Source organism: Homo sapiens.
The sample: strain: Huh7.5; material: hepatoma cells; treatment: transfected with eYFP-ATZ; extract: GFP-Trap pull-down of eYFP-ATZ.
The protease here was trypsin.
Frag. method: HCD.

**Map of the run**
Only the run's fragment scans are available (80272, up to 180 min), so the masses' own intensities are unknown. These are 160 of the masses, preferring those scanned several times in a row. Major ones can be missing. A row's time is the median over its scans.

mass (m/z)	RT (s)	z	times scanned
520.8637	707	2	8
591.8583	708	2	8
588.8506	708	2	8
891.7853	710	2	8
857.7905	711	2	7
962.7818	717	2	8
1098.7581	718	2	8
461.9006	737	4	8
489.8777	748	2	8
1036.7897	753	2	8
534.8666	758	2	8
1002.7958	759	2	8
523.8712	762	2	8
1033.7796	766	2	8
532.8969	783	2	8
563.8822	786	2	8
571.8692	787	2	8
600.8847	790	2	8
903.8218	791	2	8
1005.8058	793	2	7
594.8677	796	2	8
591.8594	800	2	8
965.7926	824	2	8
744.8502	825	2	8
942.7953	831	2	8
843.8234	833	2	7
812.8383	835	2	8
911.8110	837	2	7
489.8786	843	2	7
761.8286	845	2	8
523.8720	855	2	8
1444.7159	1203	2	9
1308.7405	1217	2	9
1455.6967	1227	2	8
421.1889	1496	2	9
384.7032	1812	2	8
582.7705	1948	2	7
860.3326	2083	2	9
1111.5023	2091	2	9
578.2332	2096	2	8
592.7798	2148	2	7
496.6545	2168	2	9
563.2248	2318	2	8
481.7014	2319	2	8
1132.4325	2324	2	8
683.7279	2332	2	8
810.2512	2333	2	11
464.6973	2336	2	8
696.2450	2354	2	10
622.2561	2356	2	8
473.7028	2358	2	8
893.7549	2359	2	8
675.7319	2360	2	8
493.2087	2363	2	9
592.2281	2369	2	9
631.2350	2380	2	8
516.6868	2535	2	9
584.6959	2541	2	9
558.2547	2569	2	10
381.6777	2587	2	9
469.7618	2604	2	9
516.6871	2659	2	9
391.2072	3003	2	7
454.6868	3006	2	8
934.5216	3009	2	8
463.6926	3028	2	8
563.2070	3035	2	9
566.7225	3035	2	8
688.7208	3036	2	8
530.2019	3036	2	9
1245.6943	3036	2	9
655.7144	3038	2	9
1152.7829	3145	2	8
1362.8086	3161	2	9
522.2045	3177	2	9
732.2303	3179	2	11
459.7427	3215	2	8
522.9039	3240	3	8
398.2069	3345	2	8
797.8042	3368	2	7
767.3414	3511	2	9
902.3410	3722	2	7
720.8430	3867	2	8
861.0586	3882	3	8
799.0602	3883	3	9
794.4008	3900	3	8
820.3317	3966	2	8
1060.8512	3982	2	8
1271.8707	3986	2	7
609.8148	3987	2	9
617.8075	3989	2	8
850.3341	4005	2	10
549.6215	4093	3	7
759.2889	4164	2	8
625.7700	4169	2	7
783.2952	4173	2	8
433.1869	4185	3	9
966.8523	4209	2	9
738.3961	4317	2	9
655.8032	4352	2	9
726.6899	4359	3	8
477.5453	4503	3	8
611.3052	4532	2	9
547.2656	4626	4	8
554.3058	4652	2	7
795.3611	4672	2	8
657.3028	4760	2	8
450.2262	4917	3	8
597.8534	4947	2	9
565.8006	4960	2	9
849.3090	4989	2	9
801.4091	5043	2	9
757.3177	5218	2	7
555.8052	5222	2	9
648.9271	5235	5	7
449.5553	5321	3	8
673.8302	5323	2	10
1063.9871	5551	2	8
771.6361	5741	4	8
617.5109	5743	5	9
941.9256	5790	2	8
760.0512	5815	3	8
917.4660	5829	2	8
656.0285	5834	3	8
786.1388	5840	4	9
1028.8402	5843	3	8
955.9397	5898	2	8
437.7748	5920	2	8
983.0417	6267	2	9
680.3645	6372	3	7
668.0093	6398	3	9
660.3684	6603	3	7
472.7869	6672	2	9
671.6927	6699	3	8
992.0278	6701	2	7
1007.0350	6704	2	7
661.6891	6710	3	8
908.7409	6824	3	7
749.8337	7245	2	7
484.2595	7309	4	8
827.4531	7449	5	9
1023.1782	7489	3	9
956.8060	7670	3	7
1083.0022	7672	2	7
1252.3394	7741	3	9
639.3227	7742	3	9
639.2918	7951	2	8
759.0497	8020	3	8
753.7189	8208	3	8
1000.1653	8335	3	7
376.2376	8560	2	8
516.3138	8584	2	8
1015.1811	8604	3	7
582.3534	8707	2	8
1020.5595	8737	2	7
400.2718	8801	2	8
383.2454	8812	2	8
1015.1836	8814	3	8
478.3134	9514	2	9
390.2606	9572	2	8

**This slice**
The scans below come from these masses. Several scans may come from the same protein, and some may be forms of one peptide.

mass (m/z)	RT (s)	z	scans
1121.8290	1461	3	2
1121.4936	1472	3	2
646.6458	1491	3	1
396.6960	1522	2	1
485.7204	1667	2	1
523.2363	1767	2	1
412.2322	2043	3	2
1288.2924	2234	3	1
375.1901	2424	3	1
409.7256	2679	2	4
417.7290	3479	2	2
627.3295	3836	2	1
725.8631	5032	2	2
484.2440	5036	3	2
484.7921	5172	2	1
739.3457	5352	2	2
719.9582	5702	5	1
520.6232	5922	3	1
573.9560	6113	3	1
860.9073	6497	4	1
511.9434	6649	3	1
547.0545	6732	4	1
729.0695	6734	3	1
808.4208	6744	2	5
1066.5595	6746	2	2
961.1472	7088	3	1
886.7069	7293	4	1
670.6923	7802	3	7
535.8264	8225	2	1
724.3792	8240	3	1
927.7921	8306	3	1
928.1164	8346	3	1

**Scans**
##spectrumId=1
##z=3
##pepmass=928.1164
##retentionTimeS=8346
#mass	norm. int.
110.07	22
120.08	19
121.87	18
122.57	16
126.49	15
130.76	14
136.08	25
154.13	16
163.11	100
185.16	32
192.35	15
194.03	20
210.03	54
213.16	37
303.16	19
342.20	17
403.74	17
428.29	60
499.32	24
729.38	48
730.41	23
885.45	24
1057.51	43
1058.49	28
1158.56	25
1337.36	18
Top candidate: IVEFLQSFDEITAMTGDGVN[Deamidated]DAPALK (fairly confident, 85%)
Assigned peaks:
y4	428.29
y7	729.38
y11	1057.51
b2	213.16
a2	185.16
y12	1158.56
y5	499.32
y9	885.45
b6	730.41
imm. F	120.08
b3	342.20

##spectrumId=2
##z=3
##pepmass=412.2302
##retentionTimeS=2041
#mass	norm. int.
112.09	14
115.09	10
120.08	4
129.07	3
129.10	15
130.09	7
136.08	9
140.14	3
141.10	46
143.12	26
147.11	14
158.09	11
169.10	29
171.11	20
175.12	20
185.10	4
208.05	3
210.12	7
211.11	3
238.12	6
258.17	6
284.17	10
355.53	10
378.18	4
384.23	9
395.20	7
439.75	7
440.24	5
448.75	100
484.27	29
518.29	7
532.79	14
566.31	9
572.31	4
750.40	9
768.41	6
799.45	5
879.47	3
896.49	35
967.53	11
Top candidate: GLPAPGPSPADKK (fairly confident, 90%)
Assigned peaks:
y9^2+	448.75
internal-PA-CO	141.10
y9	896.49
y10^2+	484.27
internal-PA	169.10
a2	143.12
b2	171.11
y1-H2O	129.10
y1	147.11
y11^2+	532.79
y10	967.53
y11^3+	355.53
y1-NH3	130.09
y9-H2O^2+	439.75
y8	799.45
y9-NH3^2+	440.24
y9-NH3	879.47

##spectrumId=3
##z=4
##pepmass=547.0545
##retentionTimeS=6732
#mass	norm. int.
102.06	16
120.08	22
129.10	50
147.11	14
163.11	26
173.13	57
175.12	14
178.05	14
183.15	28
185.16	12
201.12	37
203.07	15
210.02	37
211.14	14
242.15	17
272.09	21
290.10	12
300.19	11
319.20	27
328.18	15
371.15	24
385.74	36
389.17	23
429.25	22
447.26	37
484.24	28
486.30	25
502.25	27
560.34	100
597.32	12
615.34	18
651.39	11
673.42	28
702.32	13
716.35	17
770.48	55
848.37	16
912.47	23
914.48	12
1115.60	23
Top candidate: ISDSVLVDIKDTEPLIQTAK (confident, 99%)
Assigned peaks:
y5	560.34
a2	173.13
y7	770.48
y1-H2O	129.10
y4	447.26
b2	201.12
y7^2+	385.74
internal-PL-CO	183.15
b5-H2O	484.24
y6	673.42
b5	502.25
y3	319.20
internal-SDSV	389.17
y10	1115.60
y4-H2O	429.25
internal-SDS-H2O	272.09
b6	615.34
internal-IQ	242.15
imm. E	102.06
internal-SD	203.07
internal-LVD	328.18
y1	147.11
internal-PL	211.14
b6-H2O	597.32
internal-SDS	290.10
internal-SVL	300.19

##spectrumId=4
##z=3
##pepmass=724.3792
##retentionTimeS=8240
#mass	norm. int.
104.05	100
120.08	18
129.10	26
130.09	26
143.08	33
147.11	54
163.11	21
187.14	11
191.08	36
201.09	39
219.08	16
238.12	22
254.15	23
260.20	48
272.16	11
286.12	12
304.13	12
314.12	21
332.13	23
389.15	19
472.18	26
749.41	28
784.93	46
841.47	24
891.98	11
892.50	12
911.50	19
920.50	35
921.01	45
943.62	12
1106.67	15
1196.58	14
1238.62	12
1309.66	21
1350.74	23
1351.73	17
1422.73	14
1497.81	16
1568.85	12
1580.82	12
Top candidate: [Acetyl]-ASMGTLAFDEYGRPFLIIK (confident, 99%)
Assigned peaks:
imm. M	104.05
y1	147.11
y2	260.20
y13^2+	784.93
y16^2+ 13C	921.01
b2	201.09
internal-SM-CO	191.08
y16^2+	920.50
y12^2+	749.41
y1-H2O	129.10
y1-NH3	130.09
b5-H2O	472.18
y14^2+	841.47
y11	1350.74
internal-GTL-H2O	254.15
b3	332.13
b3-H2O	314.12
y16-H2O^2+	911.50
b4	389.15
imm. F	120.08
y12	1497.81
internal-SM	219.08
y9	1106.67
a3	304.13
y13	1568.85
internal-GTL	272.16
y3^2+	187.14

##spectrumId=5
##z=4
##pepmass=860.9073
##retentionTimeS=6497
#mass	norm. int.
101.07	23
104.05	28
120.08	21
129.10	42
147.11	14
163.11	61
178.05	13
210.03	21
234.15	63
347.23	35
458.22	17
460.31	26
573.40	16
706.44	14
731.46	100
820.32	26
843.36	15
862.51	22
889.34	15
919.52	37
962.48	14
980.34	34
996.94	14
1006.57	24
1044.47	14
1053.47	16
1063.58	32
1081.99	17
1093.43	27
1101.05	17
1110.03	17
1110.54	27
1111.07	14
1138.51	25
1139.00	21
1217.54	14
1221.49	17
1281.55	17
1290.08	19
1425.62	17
Top candidate: KEAESC[Carbamidomethyl]DC[Carbamidomethyl]LQGFQ[Deamidated]LTHSLGGGTGSGMGTLLISK (tentative, 45%); KEAESC[Carbamidomethyl]DC[Carbamidomethyl]LQGFQ[Deamidated]LTHSLGGGTGSGMGTLLLSK (tentative, 45%)
I/L variants: identical fragment masses.
Assigned peaks (first sequence):
y7	731.46
y2	234.15
y1-H2O	129.10
y9	919.52
y3	347.23
b8	980.34
y11	1063.58
imm. M	104.05
b9	1093.43
b7	820.32
y4	460.31
y10	1006.57
imm. Q	101.07
y8	862.51
b21^2+	1139.00
imm. F	120.08
b25^2+	1290.08
b4	458.22
b28-H2O^2+	1425.62
b19^2+	1081.99
b25-NH3^2+	1281.55
b10	1221.49
y5	573.40
b18^2+	1053.47
b17^2+	996.94
b18-H2O^2+	1044.47
y1	147.11

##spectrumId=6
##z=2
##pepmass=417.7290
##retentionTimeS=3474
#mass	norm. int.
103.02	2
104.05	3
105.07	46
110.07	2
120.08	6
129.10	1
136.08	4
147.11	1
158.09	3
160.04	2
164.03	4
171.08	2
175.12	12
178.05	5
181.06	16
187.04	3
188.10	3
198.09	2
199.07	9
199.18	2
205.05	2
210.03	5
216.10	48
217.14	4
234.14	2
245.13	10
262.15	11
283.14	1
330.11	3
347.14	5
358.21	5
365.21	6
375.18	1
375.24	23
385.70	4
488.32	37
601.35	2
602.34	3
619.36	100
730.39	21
Top candidate: SQMLLSR (confident, 99%)
Assigned peaks:
y5	619.36
b2	216.10
y4	488.32
y3	375.24
y6-NH3	730.39
y1	175.12
y2	262.15
internal-ML	245.13
b2-NH3	199.07
y6-H2O^2+	365.21
y3-NH3	358.21
b3	347.14
internal-ML-CO	217.14
a2	188.10
imm. M	104.05
y5-NH3	602.34
y1-NH3	158.09
b3-NH3	330.11
b2-H2O	198.09
y5-H2O	601.35

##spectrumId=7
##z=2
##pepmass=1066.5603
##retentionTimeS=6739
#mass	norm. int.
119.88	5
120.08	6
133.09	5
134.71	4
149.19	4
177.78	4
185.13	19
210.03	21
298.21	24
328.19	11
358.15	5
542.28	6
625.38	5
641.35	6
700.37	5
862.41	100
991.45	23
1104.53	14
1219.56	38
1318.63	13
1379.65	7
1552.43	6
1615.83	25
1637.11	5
Top candidate: YVPRAILVDLEPGTMDSVR via the M+1 peak (fairly confident, 90%)
Assigned peaks:
y8	862.41
y11	1219.56
y15	1615.83
internal-AIL	298.21
y9	991.45
internal-AI	185.13
y10	1104.53
y12	1318.63
internal-LVD	328.19

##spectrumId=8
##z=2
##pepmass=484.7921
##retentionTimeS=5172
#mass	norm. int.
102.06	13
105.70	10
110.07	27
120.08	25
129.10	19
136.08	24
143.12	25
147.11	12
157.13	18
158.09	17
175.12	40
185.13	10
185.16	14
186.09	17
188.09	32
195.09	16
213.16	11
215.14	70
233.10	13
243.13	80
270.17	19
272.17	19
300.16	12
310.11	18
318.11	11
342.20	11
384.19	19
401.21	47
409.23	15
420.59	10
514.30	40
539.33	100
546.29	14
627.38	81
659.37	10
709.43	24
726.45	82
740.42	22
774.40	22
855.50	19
Top candidate: LEVIIPER (confident, 99%)
Assigned peaks:
y6	726.45
y5	627.38
b2	243.13
a2	215.14
y3	401.21
y1	175.12
y4	514.30
y6-NH3	709.43
y7	855.50
y3-NH3	384.19
y1-NH3	158.09
internal-VI-CO	185.16
imm. E	102.06
b3	342.20
internal-VI	213.16

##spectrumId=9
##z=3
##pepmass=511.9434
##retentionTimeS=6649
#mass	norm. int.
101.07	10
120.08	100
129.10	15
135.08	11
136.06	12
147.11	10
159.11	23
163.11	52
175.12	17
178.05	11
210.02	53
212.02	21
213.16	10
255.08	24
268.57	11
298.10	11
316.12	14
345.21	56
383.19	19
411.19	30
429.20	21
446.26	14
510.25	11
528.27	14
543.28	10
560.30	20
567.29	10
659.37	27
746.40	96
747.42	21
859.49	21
Top candidate: EADLVFISVNTPTK (confident, 99%)
Assigned peaks:
imm. F	120.08
y7	746.40
y3	345.21
b4-H2O	411.19
y6	659.37
b4	429.20
y8	859.49
y5	560.30
y1-H2O	129.10
b3	316.12
y4	446.26
b5	528.27
b3-H2O	298.10
b5-H2O	510.25
y5-NH3	543.28
y1	147.11
internal-LV	213.16

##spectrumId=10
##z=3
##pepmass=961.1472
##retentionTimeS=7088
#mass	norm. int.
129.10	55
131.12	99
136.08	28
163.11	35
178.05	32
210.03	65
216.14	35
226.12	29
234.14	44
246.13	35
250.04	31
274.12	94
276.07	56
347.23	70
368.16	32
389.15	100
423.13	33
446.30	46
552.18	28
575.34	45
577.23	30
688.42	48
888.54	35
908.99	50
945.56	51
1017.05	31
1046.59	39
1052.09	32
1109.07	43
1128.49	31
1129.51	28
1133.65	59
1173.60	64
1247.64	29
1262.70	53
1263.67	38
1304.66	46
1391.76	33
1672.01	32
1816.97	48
Top candidate: IC[Carbamidomethyl]DFENASKPQ[Deamidated]SIQESTGSIIEVLSK (tentative, 50%); IC[Carbamidomethyl]DFENASKPQSIQ[Deamidated]ESTGSIIEVLSK (doubtful, 35%); IC[Carbamidomethyl]DFEN[Deamidated]ASKPQSIQESTGSIIEVLSK (doubtful, 5%)
The fragments leave the site open.
Assigned peaks (first sequence):
b3	389.15
b2	274.12
y3	347.23
y22^2+	1173.60
y11	1133.65
internal-C[Carbamidomethyl]D	276.07
y1-H2O	129.10
y12	1262.70
y9	945.56
y17^2+	908.99
y6	688.42
y17	1816.97
y4	446.30
y24^2+	1304.66
y5	575.34
y2	234.14
y21^2+	1109.07
y10	1046.59
y8	888.54
y2-H2O	216.14
a2	246.13
internal-C[Carbamidomethyl]DF	423.13
internal-C[Carbamidomethyl]DFE	552.18

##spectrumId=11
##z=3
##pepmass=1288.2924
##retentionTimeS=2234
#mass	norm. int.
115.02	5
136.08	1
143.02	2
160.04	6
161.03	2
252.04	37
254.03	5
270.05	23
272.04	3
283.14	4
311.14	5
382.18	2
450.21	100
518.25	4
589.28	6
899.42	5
Top candidate: FSLYKQLHRHHLHDADSISSIDSTSSYFNHYR via the M+1 peak (tentative, 60%)
Assigned peaks:
y6^2+	450.21
y4	589.28
y6	899.42
internal-YF	311.14
internal-YF-CO	283.14
imm. Y	136.08

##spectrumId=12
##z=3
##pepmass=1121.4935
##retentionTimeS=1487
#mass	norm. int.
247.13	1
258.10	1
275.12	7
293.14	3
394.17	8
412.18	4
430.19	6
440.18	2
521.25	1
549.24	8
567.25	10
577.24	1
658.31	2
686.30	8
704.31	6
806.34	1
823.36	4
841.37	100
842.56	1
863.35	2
Top candidate: no reliable match

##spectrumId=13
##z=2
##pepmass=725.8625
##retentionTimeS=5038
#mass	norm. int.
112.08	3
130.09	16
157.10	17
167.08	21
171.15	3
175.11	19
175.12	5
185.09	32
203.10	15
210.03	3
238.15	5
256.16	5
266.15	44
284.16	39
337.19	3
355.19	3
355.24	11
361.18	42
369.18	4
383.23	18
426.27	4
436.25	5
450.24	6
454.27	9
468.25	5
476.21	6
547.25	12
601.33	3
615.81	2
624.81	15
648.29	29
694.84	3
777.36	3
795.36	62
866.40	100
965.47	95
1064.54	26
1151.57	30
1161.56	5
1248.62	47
Top candidate: TTPSVVAFTADGER (confident, 99%)
Assigned peaks:
y8	866.40
y9	965.47
y7	795.36
y12	1248.62
internal-PSV-H2O	266.15
y3	361.18
internal-PSV	284.16
b2-H2O	185.09
y11	1151.57
y6	648.29
y10	1064.54
a2	175.11
internal-PSVV	383.23
y12^2+	624.81
b2	203.10
y5	547.25
internal-PSVVA	454.27
y4	476.21
b5-H2O	468.25
y1	175.12
b4-H2O	369.18
y7-H2O	777.36
y12-H2O^2+	615.81

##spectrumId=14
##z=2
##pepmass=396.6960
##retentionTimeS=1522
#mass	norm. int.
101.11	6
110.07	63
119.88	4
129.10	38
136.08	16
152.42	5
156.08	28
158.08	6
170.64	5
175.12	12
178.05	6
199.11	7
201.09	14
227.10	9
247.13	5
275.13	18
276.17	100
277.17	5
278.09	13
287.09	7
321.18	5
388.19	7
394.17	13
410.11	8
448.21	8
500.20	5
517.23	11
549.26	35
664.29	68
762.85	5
Top candidate: KDTGDTR (confident, 99%)
Assigned peaks:
y2	276.17
y6	664.29
y5	549.26
y1	175.12
b5	517.23
b2-NH3	227.10
y4	448.21
parent-NH3^2+	388.19
a1	101.11
b5-NH3	500.20

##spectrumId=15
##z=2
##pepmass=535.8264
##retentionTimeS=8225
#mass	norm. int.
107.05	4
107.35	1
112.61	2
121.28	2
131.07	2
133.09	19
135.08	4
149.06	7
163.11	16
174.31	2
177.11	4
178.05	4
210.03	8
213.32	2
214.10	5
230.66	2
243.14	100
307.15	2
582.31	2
Top candidate: none found

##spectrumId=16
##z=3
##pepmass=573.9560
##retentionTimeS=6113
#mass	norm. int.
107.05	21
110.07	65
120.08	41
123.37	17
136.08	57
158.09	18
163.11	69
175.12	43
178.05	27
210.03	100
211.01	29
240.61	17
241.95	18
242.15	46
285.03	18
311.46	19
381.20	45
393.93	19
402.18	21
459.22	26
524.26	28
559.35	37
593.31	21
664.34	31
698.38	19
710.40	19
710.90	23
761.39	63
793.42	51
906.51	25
Top candidate: LQC[Carbamidomethyl]PFVDVPAGTYPR (fairly confident, 90%)
Assigned peaks:
y7	761.39
imm. Y	136.08
b2	242.15
y7^2+	381.20
y1	175.12
imm. F	120.08
y6	664.34
internal-PFVD	459.22
y5	593.31
b3	402.18
y1-NH3	158.09

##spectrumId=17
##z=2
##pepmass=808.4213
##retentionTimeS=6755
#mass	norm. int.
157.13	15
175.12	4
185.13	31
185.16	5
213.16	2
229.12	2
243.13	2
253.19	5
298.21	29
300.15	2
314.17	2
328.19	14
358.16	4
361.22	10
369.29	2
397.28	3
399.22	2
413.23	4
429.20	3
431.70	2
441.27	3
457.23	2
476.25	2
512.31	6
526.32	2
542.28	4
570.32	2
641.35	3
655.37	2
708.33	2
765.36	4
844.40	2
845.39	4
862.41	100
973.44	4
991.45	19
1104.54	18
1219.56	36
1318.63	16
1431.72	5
Top candidate: AILVDLEPGTMDSVR (confident, 99%)
Assigned peaks:
y8	862.41
y11	1219.56
b2	185.13
b3	298.21
y9	991.45
y10	1104.54
y12	1318.63
a2	157.13
internal-LVD	328.19
y3	361.22
b5	512.31
internal-LV-CO	185.16
y13	1431.72
y7	765.36
y9-H2O	973.44
y1	175.12
internal-DLE	358.16
y8-NH3	845.39
internal-ILVD	441.27
b4	397.28
y8-H2O	844.40
internal-LV	213.16
internal-DL	229.12
a4	369.29
internal-VDLE	457.23
y8^2+	431.70
internal-LE	243.13
y4	476.25
y6	708.33

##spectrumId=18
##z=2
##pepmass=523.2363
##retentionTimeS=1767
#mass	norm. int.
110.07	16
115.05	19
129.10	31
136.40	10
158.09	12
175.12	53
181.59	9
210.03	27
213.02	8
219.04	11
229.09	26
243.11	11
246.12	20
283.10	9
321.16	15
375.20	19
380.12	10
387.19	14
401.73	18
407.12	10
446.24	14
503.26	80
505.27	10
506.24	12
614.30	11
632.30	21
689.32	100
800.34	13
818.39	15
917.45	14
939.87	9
Top candidate: GGNQGEGAAER (confident, 99%)
Assigned peaks:
y7	689.32
y5	503.26
y1	175.12
b3	229.09
y6	632.30
b2	115.05
y3	375.20
y4	446.24
y1-NH3	158.09
internal-NQ	243.11
y6-H2O	614.30

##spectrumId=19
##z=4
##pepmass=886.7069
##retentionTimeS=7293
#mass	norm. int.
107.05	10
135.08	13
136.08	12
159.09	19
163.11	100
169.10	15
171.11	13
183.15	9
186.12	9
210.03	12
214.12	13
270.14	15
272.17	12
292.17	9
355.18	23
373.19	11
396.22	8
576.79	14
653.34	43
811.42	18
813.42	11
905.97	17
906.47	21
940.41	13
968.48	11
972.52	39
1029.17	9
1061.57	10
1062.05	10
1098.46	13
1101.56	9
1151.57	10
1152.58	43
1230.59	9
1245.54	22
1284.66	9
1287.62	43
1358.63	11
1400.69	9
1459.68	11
Top candidate: ESQLAHIKDEPPPLSPAPLTPATPSSLDPFFSR via the M+1 peak (tentative, 55%)
Assigned peaks:
y5	653.34
y10	1152.58
b17^2+ 13C	906.47
b17^2+	905.97
internal-TPA	270.14
y10^2+	576.79
y8	968.48
b15-NH3^2+	813.42
b10	1151.57
b20^2+	1061.57
b21-NH3^2+	1101.56
b11-H2O	1230.59
internal-PPP	292.17

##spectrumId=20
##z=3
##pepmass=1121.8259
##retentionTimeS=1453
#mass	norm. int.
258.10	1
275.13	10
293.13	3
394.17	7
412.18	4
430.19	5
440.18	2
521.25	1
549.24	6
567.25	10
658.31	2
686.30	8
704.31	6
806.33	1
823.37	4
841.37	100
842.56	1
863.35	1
Top candidate: not identified

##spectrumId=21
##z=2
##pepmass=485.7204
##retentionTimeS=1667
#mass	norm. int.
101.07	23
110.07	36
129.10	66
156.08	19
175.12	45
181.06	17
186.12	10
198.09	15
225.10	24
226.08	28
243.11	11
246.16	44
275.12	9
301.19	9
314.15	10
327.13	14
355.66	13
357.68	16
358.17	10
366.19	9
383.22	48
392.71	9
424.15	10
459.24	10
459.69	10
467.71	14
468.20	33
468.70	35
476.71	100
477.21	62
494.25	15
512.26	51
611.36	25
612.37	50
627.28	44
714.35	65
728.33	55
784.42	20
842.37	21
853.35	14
Top candidate: QNTDEHAR (confident, 99%)
Assigned peaks:
parent-H2O^2+	476.71
parent-NH3^2+	477.21
y6	728.33
y4	512.26
y3	383.22
y1	175.12
y2	246.16
y5	627.28
imm. H	110.07
b2-NH3	226.08
b2-H2O	225.10
a1	101.07
y7	842.37
y4-H2O	494.25
b3-NH3	327.13
y6-H2O^2+	355.66
b2	243.11
y5^2+	314.15
y3-NH3	366.19

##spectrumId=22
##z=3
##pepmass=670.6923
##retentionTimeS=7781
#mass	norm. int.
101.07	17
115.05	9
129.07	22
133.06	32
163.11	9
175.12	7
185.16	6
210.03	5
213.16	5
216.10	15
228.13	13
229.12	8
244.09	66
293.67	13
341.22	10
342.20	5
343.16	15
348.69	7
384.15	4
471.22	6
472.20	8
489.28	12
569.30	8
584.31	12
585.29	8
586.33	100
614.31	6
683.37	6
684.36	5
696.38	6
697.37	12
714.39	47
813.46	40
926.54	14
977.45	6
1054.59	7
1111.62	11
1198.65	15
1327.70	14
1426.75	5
Top candidate: unassigned

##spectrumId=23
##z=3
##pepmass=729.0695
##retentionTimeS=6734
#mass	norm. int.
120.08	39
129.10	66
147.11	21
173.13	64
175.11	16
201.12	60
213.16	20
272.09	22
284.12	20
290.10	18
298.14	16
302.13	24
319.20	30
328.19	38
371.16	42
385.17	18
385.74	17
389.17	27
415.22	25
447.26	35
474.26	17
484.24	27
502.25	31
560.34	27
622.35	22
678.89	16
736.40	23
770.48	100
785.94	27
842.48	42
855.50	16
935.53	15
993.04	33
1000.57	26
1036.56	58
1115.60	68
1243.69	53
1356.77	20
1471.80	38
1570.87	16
Same neutral mass as scan 3, in a different charge state and at about the same time. Shared peaks include scan 3's b5, y1, y3, y4, y5, y7, y7^2+ and y10.
Top candidate: ISDSVLVDIKDTEPLIQTAK (confident, 99%)
Assigned peaks:
y7	770.48
y10	1115.60
y1-H2O	129.10
a2	173.13
b2	201.12
y19^2+	1036.56
y11	1243.69
y15^2+	842.48
y13	1471.80
internal-LVD	328.19
y4	447.26
y18^2+	993.04
b5	502.25
y3	319.20
internal-SDSV	389.17
b5-H2O	484.24
y5	560.34
y14^2+	785.94
y9	1000.57
internal-DSVL	415.22
internal-DSV	302.13
y13^2+	736.40
y11^2+	622.35
internal-SDS-H2O	272.09
y1	147.11
internal-VL	213.16
internal-DSV-H2O	284.12
y12	1356.77
b4-H2O	385.17
internal-SDS	290.10
y7^2+	385.74
y12^2+	678.89
b3-H2O	298.14
y14	1570.87
y17^2+	935.53

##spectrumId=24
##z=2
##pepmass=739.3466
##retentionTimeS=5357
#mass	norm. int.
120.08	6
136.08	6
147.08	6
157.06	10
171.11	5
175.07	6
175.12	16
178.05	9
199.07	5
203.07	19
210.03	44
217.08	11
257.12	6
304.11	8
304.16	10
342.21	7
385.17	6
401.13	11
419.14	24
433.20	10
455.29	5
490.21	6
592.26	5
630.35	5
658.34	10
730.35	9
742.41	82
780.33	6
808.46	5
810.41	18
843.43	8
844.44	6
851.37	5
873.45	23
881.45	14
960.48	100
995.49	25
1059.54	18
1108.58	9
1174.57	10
Top candidate: SDTDVSMPLVEER (confident, 99%)
Assigned peaks:
y8	960.48
y6	742.41
b4	419.14
y7	873.45
b2	203.07
y9	1059.54
y1	175.12
b4-H2O	401.13
internal-DT	217.08
y2	304.16
y3	433.20
y10	1174.57
parent-H2O^2+	730.35
b3	304.11
a2	175.07
internal-DT-H2O	199.07

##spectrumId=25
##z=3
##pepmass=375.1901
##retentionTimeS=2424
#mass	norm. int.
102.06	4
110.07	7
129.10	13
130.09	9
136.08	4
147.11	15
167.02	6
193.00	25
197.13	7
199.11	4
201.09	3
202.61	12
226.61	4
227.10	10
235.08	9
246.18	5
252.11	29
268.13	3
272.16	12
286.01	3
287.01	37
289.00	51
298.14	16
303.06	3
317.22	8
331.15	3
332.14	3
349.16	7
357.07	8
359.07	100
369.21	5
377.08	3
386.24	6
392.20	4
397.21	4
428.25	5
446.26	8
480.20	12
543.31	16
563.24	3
Top candidate: NHPMTPEAVK (confident, 99%)
Assigned peaks:
b2	252.11
internal-PEA	298.14
y5	543.31
y1	147.11
y1-H2O	129.10
b4	480.20
y5^2+	272.16
b2-NH3	235.08
y1-NH3	130.09
y3	317.22
y4	446.26
imm. H	110.07
b3	349.16
y4-H2O	428.25
y2	246.18
internal-PEAV	397.21
imm. E	102.06
b5-H2O	563.24
b3-NH3	332.14
b3-H2O	331.15

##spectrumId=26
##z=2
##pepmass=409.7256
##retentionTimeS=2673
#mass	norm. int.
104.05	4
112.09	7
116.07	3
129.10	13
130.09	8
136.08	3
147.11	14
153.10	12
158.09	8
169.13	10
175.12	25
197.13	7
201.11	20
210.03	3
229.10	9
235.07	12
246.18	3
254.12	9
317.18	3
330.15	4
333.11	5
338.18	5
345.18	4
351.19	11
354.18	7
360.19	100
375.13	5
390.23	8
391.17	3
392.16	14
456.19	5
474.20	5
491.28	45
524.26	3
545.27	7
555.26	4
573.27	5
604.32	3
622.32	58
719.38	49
Top candidate: VPMTSGVK (confident, 99%)
Assigned peaks:
y7^2+	360.19
y6	622.32
y7	719.38
y5	491.28
internal-PM-CO	201.11
y1	147.11
y1-H2O	129.10
y7-H2O^2+	351.19
a2	169.13
internal-PM	229.10
y4	390.23
y1-NH3	130.09
b2	197.13
a6	545.27
internal-PMTSG	474.20
b6	573.27
internal-PMT	330.15
b6-H2O	555.26
internal-TSGV	345.18
imm. M	104.05
y6-H2O	604.32
y2	246.18

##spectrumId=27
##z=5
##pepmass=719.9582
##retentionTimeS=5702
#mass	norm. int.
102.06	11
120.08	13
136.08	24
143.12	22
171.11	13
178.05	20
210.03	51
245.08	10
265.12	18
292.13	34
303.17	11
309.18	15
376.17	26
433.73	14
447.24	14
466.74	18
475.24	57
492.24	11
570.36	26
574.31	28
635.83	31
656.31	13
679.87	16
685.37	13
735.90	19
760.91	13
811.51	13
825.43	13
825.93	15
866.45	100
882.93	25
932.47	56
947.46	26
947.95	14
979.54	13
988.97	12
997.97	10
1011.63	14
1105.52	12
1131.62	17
Top candidate: GIELAVRPHSAPEYEDETMTVYQIPIHSEQR (fairly confident, 90%)
Assigned peaks:
y7	866.45
internal-YQ	292.13
y10^2+	635.83
b17^2+	947.46
b16^2+	882.93
imm. Y	136.08
a2	143.12
y12^2+	735.90
b11	1131.62
b15^2+ 13C	825.93
y7^2+	433.73
b14^2+	760.91
y11^2+	685.37
b2	171.11
b15^2+	825.43
y8	979.54
y5	656.31
b18-H2O^2+	988.97
b20-NH3^2+	1105.52
imm. E	102.06
internal-TVYQ	492.24
b18^2+	997.97
internal-ED	245.08

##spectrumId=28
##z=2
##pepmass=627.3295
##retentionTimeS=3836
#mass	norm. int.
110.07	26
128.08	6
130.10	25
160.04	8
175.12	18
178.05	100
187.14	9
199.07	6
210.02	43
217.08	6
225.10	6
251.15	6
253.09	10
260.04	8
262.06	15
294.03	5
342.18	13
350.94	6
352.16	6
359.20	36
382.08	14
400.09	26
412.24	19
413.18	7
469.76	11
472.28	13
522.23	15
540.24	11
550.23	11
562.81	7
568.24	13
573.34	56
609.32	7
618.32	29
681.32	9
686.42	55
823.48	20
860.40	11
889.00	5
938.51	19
Top candidate: ESVDHLTIPSR (confident, 99%)
Assigned peaks:
y5	573.34
y6	686.42
y3	359.20
parent-H2O^2+	618.32
imm. H	110.07
y7	823.48
y8	938.51
y7^2+	412.24
y1	175.12
b5	568.24
y4	472.28
y3-NH3	342.18
a5	540.24
y8^2+	469.76
b5-H2O	550.23
internal-DH	253.09
b6	681.32
y10^2+	562.81
internal-HL	251.15
b2	217.08
internal-DH-CO	225.10
internal-VDH	352.16
b2-H2O	199.07

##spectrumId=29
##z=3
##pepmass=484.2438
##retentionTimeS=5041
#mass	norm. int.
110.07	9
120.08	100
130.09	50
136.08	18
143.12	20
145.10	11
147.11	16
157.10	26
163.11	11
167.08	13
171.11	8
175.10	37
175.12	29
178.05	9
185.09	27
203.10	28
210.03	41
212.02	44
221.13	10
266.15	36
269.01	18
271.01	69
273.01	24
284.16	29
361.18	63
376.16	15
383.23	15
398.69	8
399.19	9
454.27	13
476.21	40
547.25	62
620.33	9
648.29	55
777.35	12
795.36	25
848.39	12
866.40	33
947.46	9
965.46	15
The same neutral mass as scan 13, at another charge and at about the same time. The peaks in common include scan 13's y1, y3, y4, y5, y6, y7, y8 and y9.
Top candidate: TTPSVVAFTADGER (confident, 99%)
Assigned peaks:
imm. F	120.08
y3	361.18
y5	547.25
y6	648.29
y4	476.21
a2	175.10
internal-PSV-H2O	266.15
y8	866.40
internal-PSV	284.16
y1	175.12
b2	203.10
b2-H2O	185.09
y7	795.36
internal-VA-CO	143.12
y9	965.46
internal-PSVV	383.23
internal-PSVVA	454.27
y8-H2O	848.39
y7-H2O	777.35
y9-H2O	947.46
internal-VA	171.11

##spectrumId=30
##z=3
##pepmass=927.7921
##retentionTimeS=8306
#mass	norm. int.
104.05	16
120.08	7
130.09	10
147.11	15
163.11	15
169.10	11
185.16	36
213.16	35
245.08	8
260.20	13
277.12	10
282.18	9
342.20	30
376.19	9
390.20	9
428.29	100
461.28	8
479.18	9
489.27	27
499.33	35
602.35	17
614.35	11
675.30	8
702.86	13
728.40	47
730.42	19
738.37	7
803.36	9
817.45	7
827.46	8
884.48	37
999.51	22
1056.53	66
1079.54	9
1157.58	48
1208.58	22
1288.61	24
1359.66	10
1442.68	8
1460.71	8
Compared with scan 1, the neutral mass is about 0.97 Da lighter. Recurring here: scan 1's b2, b3, b6, y4 and y5. Shifted by that mass: scan 1's y7 to 728.40, y9 to 884.48, y11 to 1056.53, y12 to 1157.58.
Top candidate: IVEFLQSFDEITAMTGDGVNDAPALK (confident, 99%)
Assigned peaks:
y4	428.29
y11	1056.53
y12	1157.58
y7	728.40
y9	884.48
a2	185.16
y5	499.33
b2	213.16
b3	342.20
b4	489.27
y13	1288.61
b10	1208.58
y10	999.51
b6	730.42
b5	602.35
imm. M	104.05
y1	147.11
y2	260.20
y6	614.35
internal-AP	169.10
y14	1359.66
y1-NH3	130.09
internal-EF	277.12
internal-VEF	376.19
internal-SFDE	479.18
internal-PAL	282.18
b9	1079.54
internal-EFL	390.20
y8	827.46
y15	1460.71
y15-H2O	1442.68
a4	461.28
internal-DE	245.08
imm. F	120.08
b7	817.45

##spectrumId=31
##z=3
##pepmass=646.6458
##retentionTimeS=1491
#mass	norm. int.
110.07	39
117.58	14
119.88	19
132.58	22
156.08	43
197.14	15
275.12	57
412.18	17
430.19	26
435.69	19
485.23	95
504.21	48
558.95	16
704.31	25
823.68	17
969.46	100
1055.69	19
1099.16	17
Top candidate: LNDNIRENFLRDMC[Carbamidomethyl]K (tentative, 50%)
Assigned peaks:
b8	969.46
b8^2+	485.23

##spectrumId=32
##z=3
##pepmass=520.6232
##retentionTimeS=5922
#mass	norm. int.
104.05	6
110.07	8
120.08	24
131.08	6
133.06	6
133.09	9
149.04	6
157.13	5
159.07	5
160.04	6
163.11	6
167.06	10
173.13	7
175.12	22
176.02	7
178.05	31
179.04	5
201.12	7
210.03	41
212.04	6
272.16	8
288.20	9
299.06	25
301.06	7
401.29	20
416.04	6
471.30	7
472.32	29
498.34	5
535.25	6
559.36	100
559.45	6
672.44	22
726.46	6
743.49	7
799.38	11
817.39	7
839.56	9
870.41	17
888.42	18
Top candidate: LFGHSSTSALSAILR (confident, 99%)
Assigned peaks:
y5	559.36
y4	472.32
imm. F	120.08
y6	672.44
y1	175.12
y3	401.29
b9	888.42
b9-H2O	870.41
b8-H2O	799.38
y2	288.20
imm. H	110.07
internal-SAL	272.16
b8	817.39
internal-LS-CO	173.13
internal-LS	201.12
y7	743.49

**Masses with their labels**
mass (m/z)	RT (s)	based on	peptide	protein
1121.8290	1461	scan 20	unknown	-
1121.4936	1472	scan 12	unknown	-
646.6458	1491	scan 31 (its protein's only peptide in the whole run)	LNDNIRENFLRDMC[Carbamidomethyl]K (only a guess)	SETD1B, if the peptide is right (rests on one peptide)
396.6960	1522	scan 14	KDTGDTR	UGDH
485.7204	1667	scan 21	QNTDEHAR	STT3B
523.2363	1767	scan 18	GGNQGEGAAER	FADS2
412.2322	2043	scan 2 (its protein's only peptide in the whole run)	GLPAPGPSPADKK	WAS (rests on one peptide)
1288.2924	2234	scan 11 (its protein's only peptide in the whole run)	FSLYKQLHRHHLHDADSISSIDSTSSYFNHYR via the M+1 peak (uncertain)	PLD1, if the peptide is right (rests on one peptide)
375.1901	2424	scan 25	NHPMTPEAVK	HSD17B4
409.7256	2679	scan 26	VPMTSGVK	ATP2A2
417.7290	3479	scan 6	SQMLLSR	NIPSNAP1
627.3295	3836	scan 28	ESVDHLTIPSR	IARS1
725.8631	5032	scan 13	TTPSVVAFTADGER	HSPA9
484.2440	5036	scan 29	TTPSVVAFTADGER	HSPA9
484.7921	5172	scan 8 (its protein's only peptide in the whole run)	LEVIIPER	UBE2T (rests on one peptide)
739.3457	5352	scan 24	SDTDVSMPLVEER	QNG1
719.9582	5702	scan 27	GIELAVRPHSAPEYEDETMTVYQIPIHSEQR	ELAC2
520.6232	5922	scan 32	LFGHSSTSALSAILR	HUWE1
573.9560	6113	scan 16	LQC[Carbamidomethyl]PFVDVPAGTYPR	ARHGAP5
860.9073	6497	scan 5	KEAESC[Carbamidomethyl]DC[Carbamidomethyl]LQGFQ[Deamidated]LTHSLGGGTGSGMGTLLISK (I or L uncertain)	TUBB (or a close relative)
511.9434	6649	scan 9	EADLVFISVNTPTK	UGDH
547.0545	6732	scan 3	ISDSVLVDIKDTEPLIQTAK	CCT5
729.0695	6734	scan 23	ISDSVLVDIKDTEPLIQTAK	CCT5
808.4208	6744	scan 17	AILVDLEPGTMDSVR	TUBB (or a close relative)
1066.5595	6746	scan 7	YVPRAILVDLEPGTMDSVR via the M+1 peak	TUBB (or a close relative)
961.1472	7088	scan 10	IC[Carbamidomethyl]DFENASKPQ[Deamidated]SIQESTGSIIEVLSK (site uncertain)	HSD17B4
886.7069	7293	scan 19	ESQLAHIKDEPPPLSPAPLTPATPSSLDPFFSR via the M+1 peak (uncertain)	HUWE1, if the peptide is right
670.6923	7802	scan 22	unknown	-
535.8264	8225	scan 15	unknown	-
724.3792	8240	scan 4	[Acetyl]-ASMGTLAFDEYGRPFLIIK	CCT5
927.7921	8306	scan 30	IVEFLQSFDEITAMTGDGVNDAPALK	ATP2A2
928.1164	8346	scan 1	IVEFLQSFDEITAMTGDGVN[Deamidated]DAPALK	ATP2A2

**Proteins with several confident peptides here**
- Scans 1, 26 and 30: 2 peptides of Sarcoplasmic/endoplasmic reticulum calcium ATPase 2 (ATP2A2, P16615). These scans cover residues 534-541 and 686-711 of its 1042 residues.
- Scans 3, 4 and 23: 2 peptides of T-complex protein 1 subunit epsilon (CCT5, P48643). These scans cover residues 2-20 and 151-170 of its 541 residues.
- Scans 5, 7 and 17: 3 peptides of Tubulin beta chain (TUBB, P07437). These scans cover residues 59-77 and 122-154 of its 444 residues. Each could also come from a close relative.
- Scans 9 and 14: 2 peptides of UDP-glucose 6-dehydrogenase (UGDH, O60701). These scans cover residues 81-94 and 340-346 of its 494 residues.
- Scans 10 and 25: 2 peptides of Peroxisomal multifunctional enzyme type 2 (HSD17B4, P51659). These scans cover residues 261-270 and 276-301 of its 736 residues.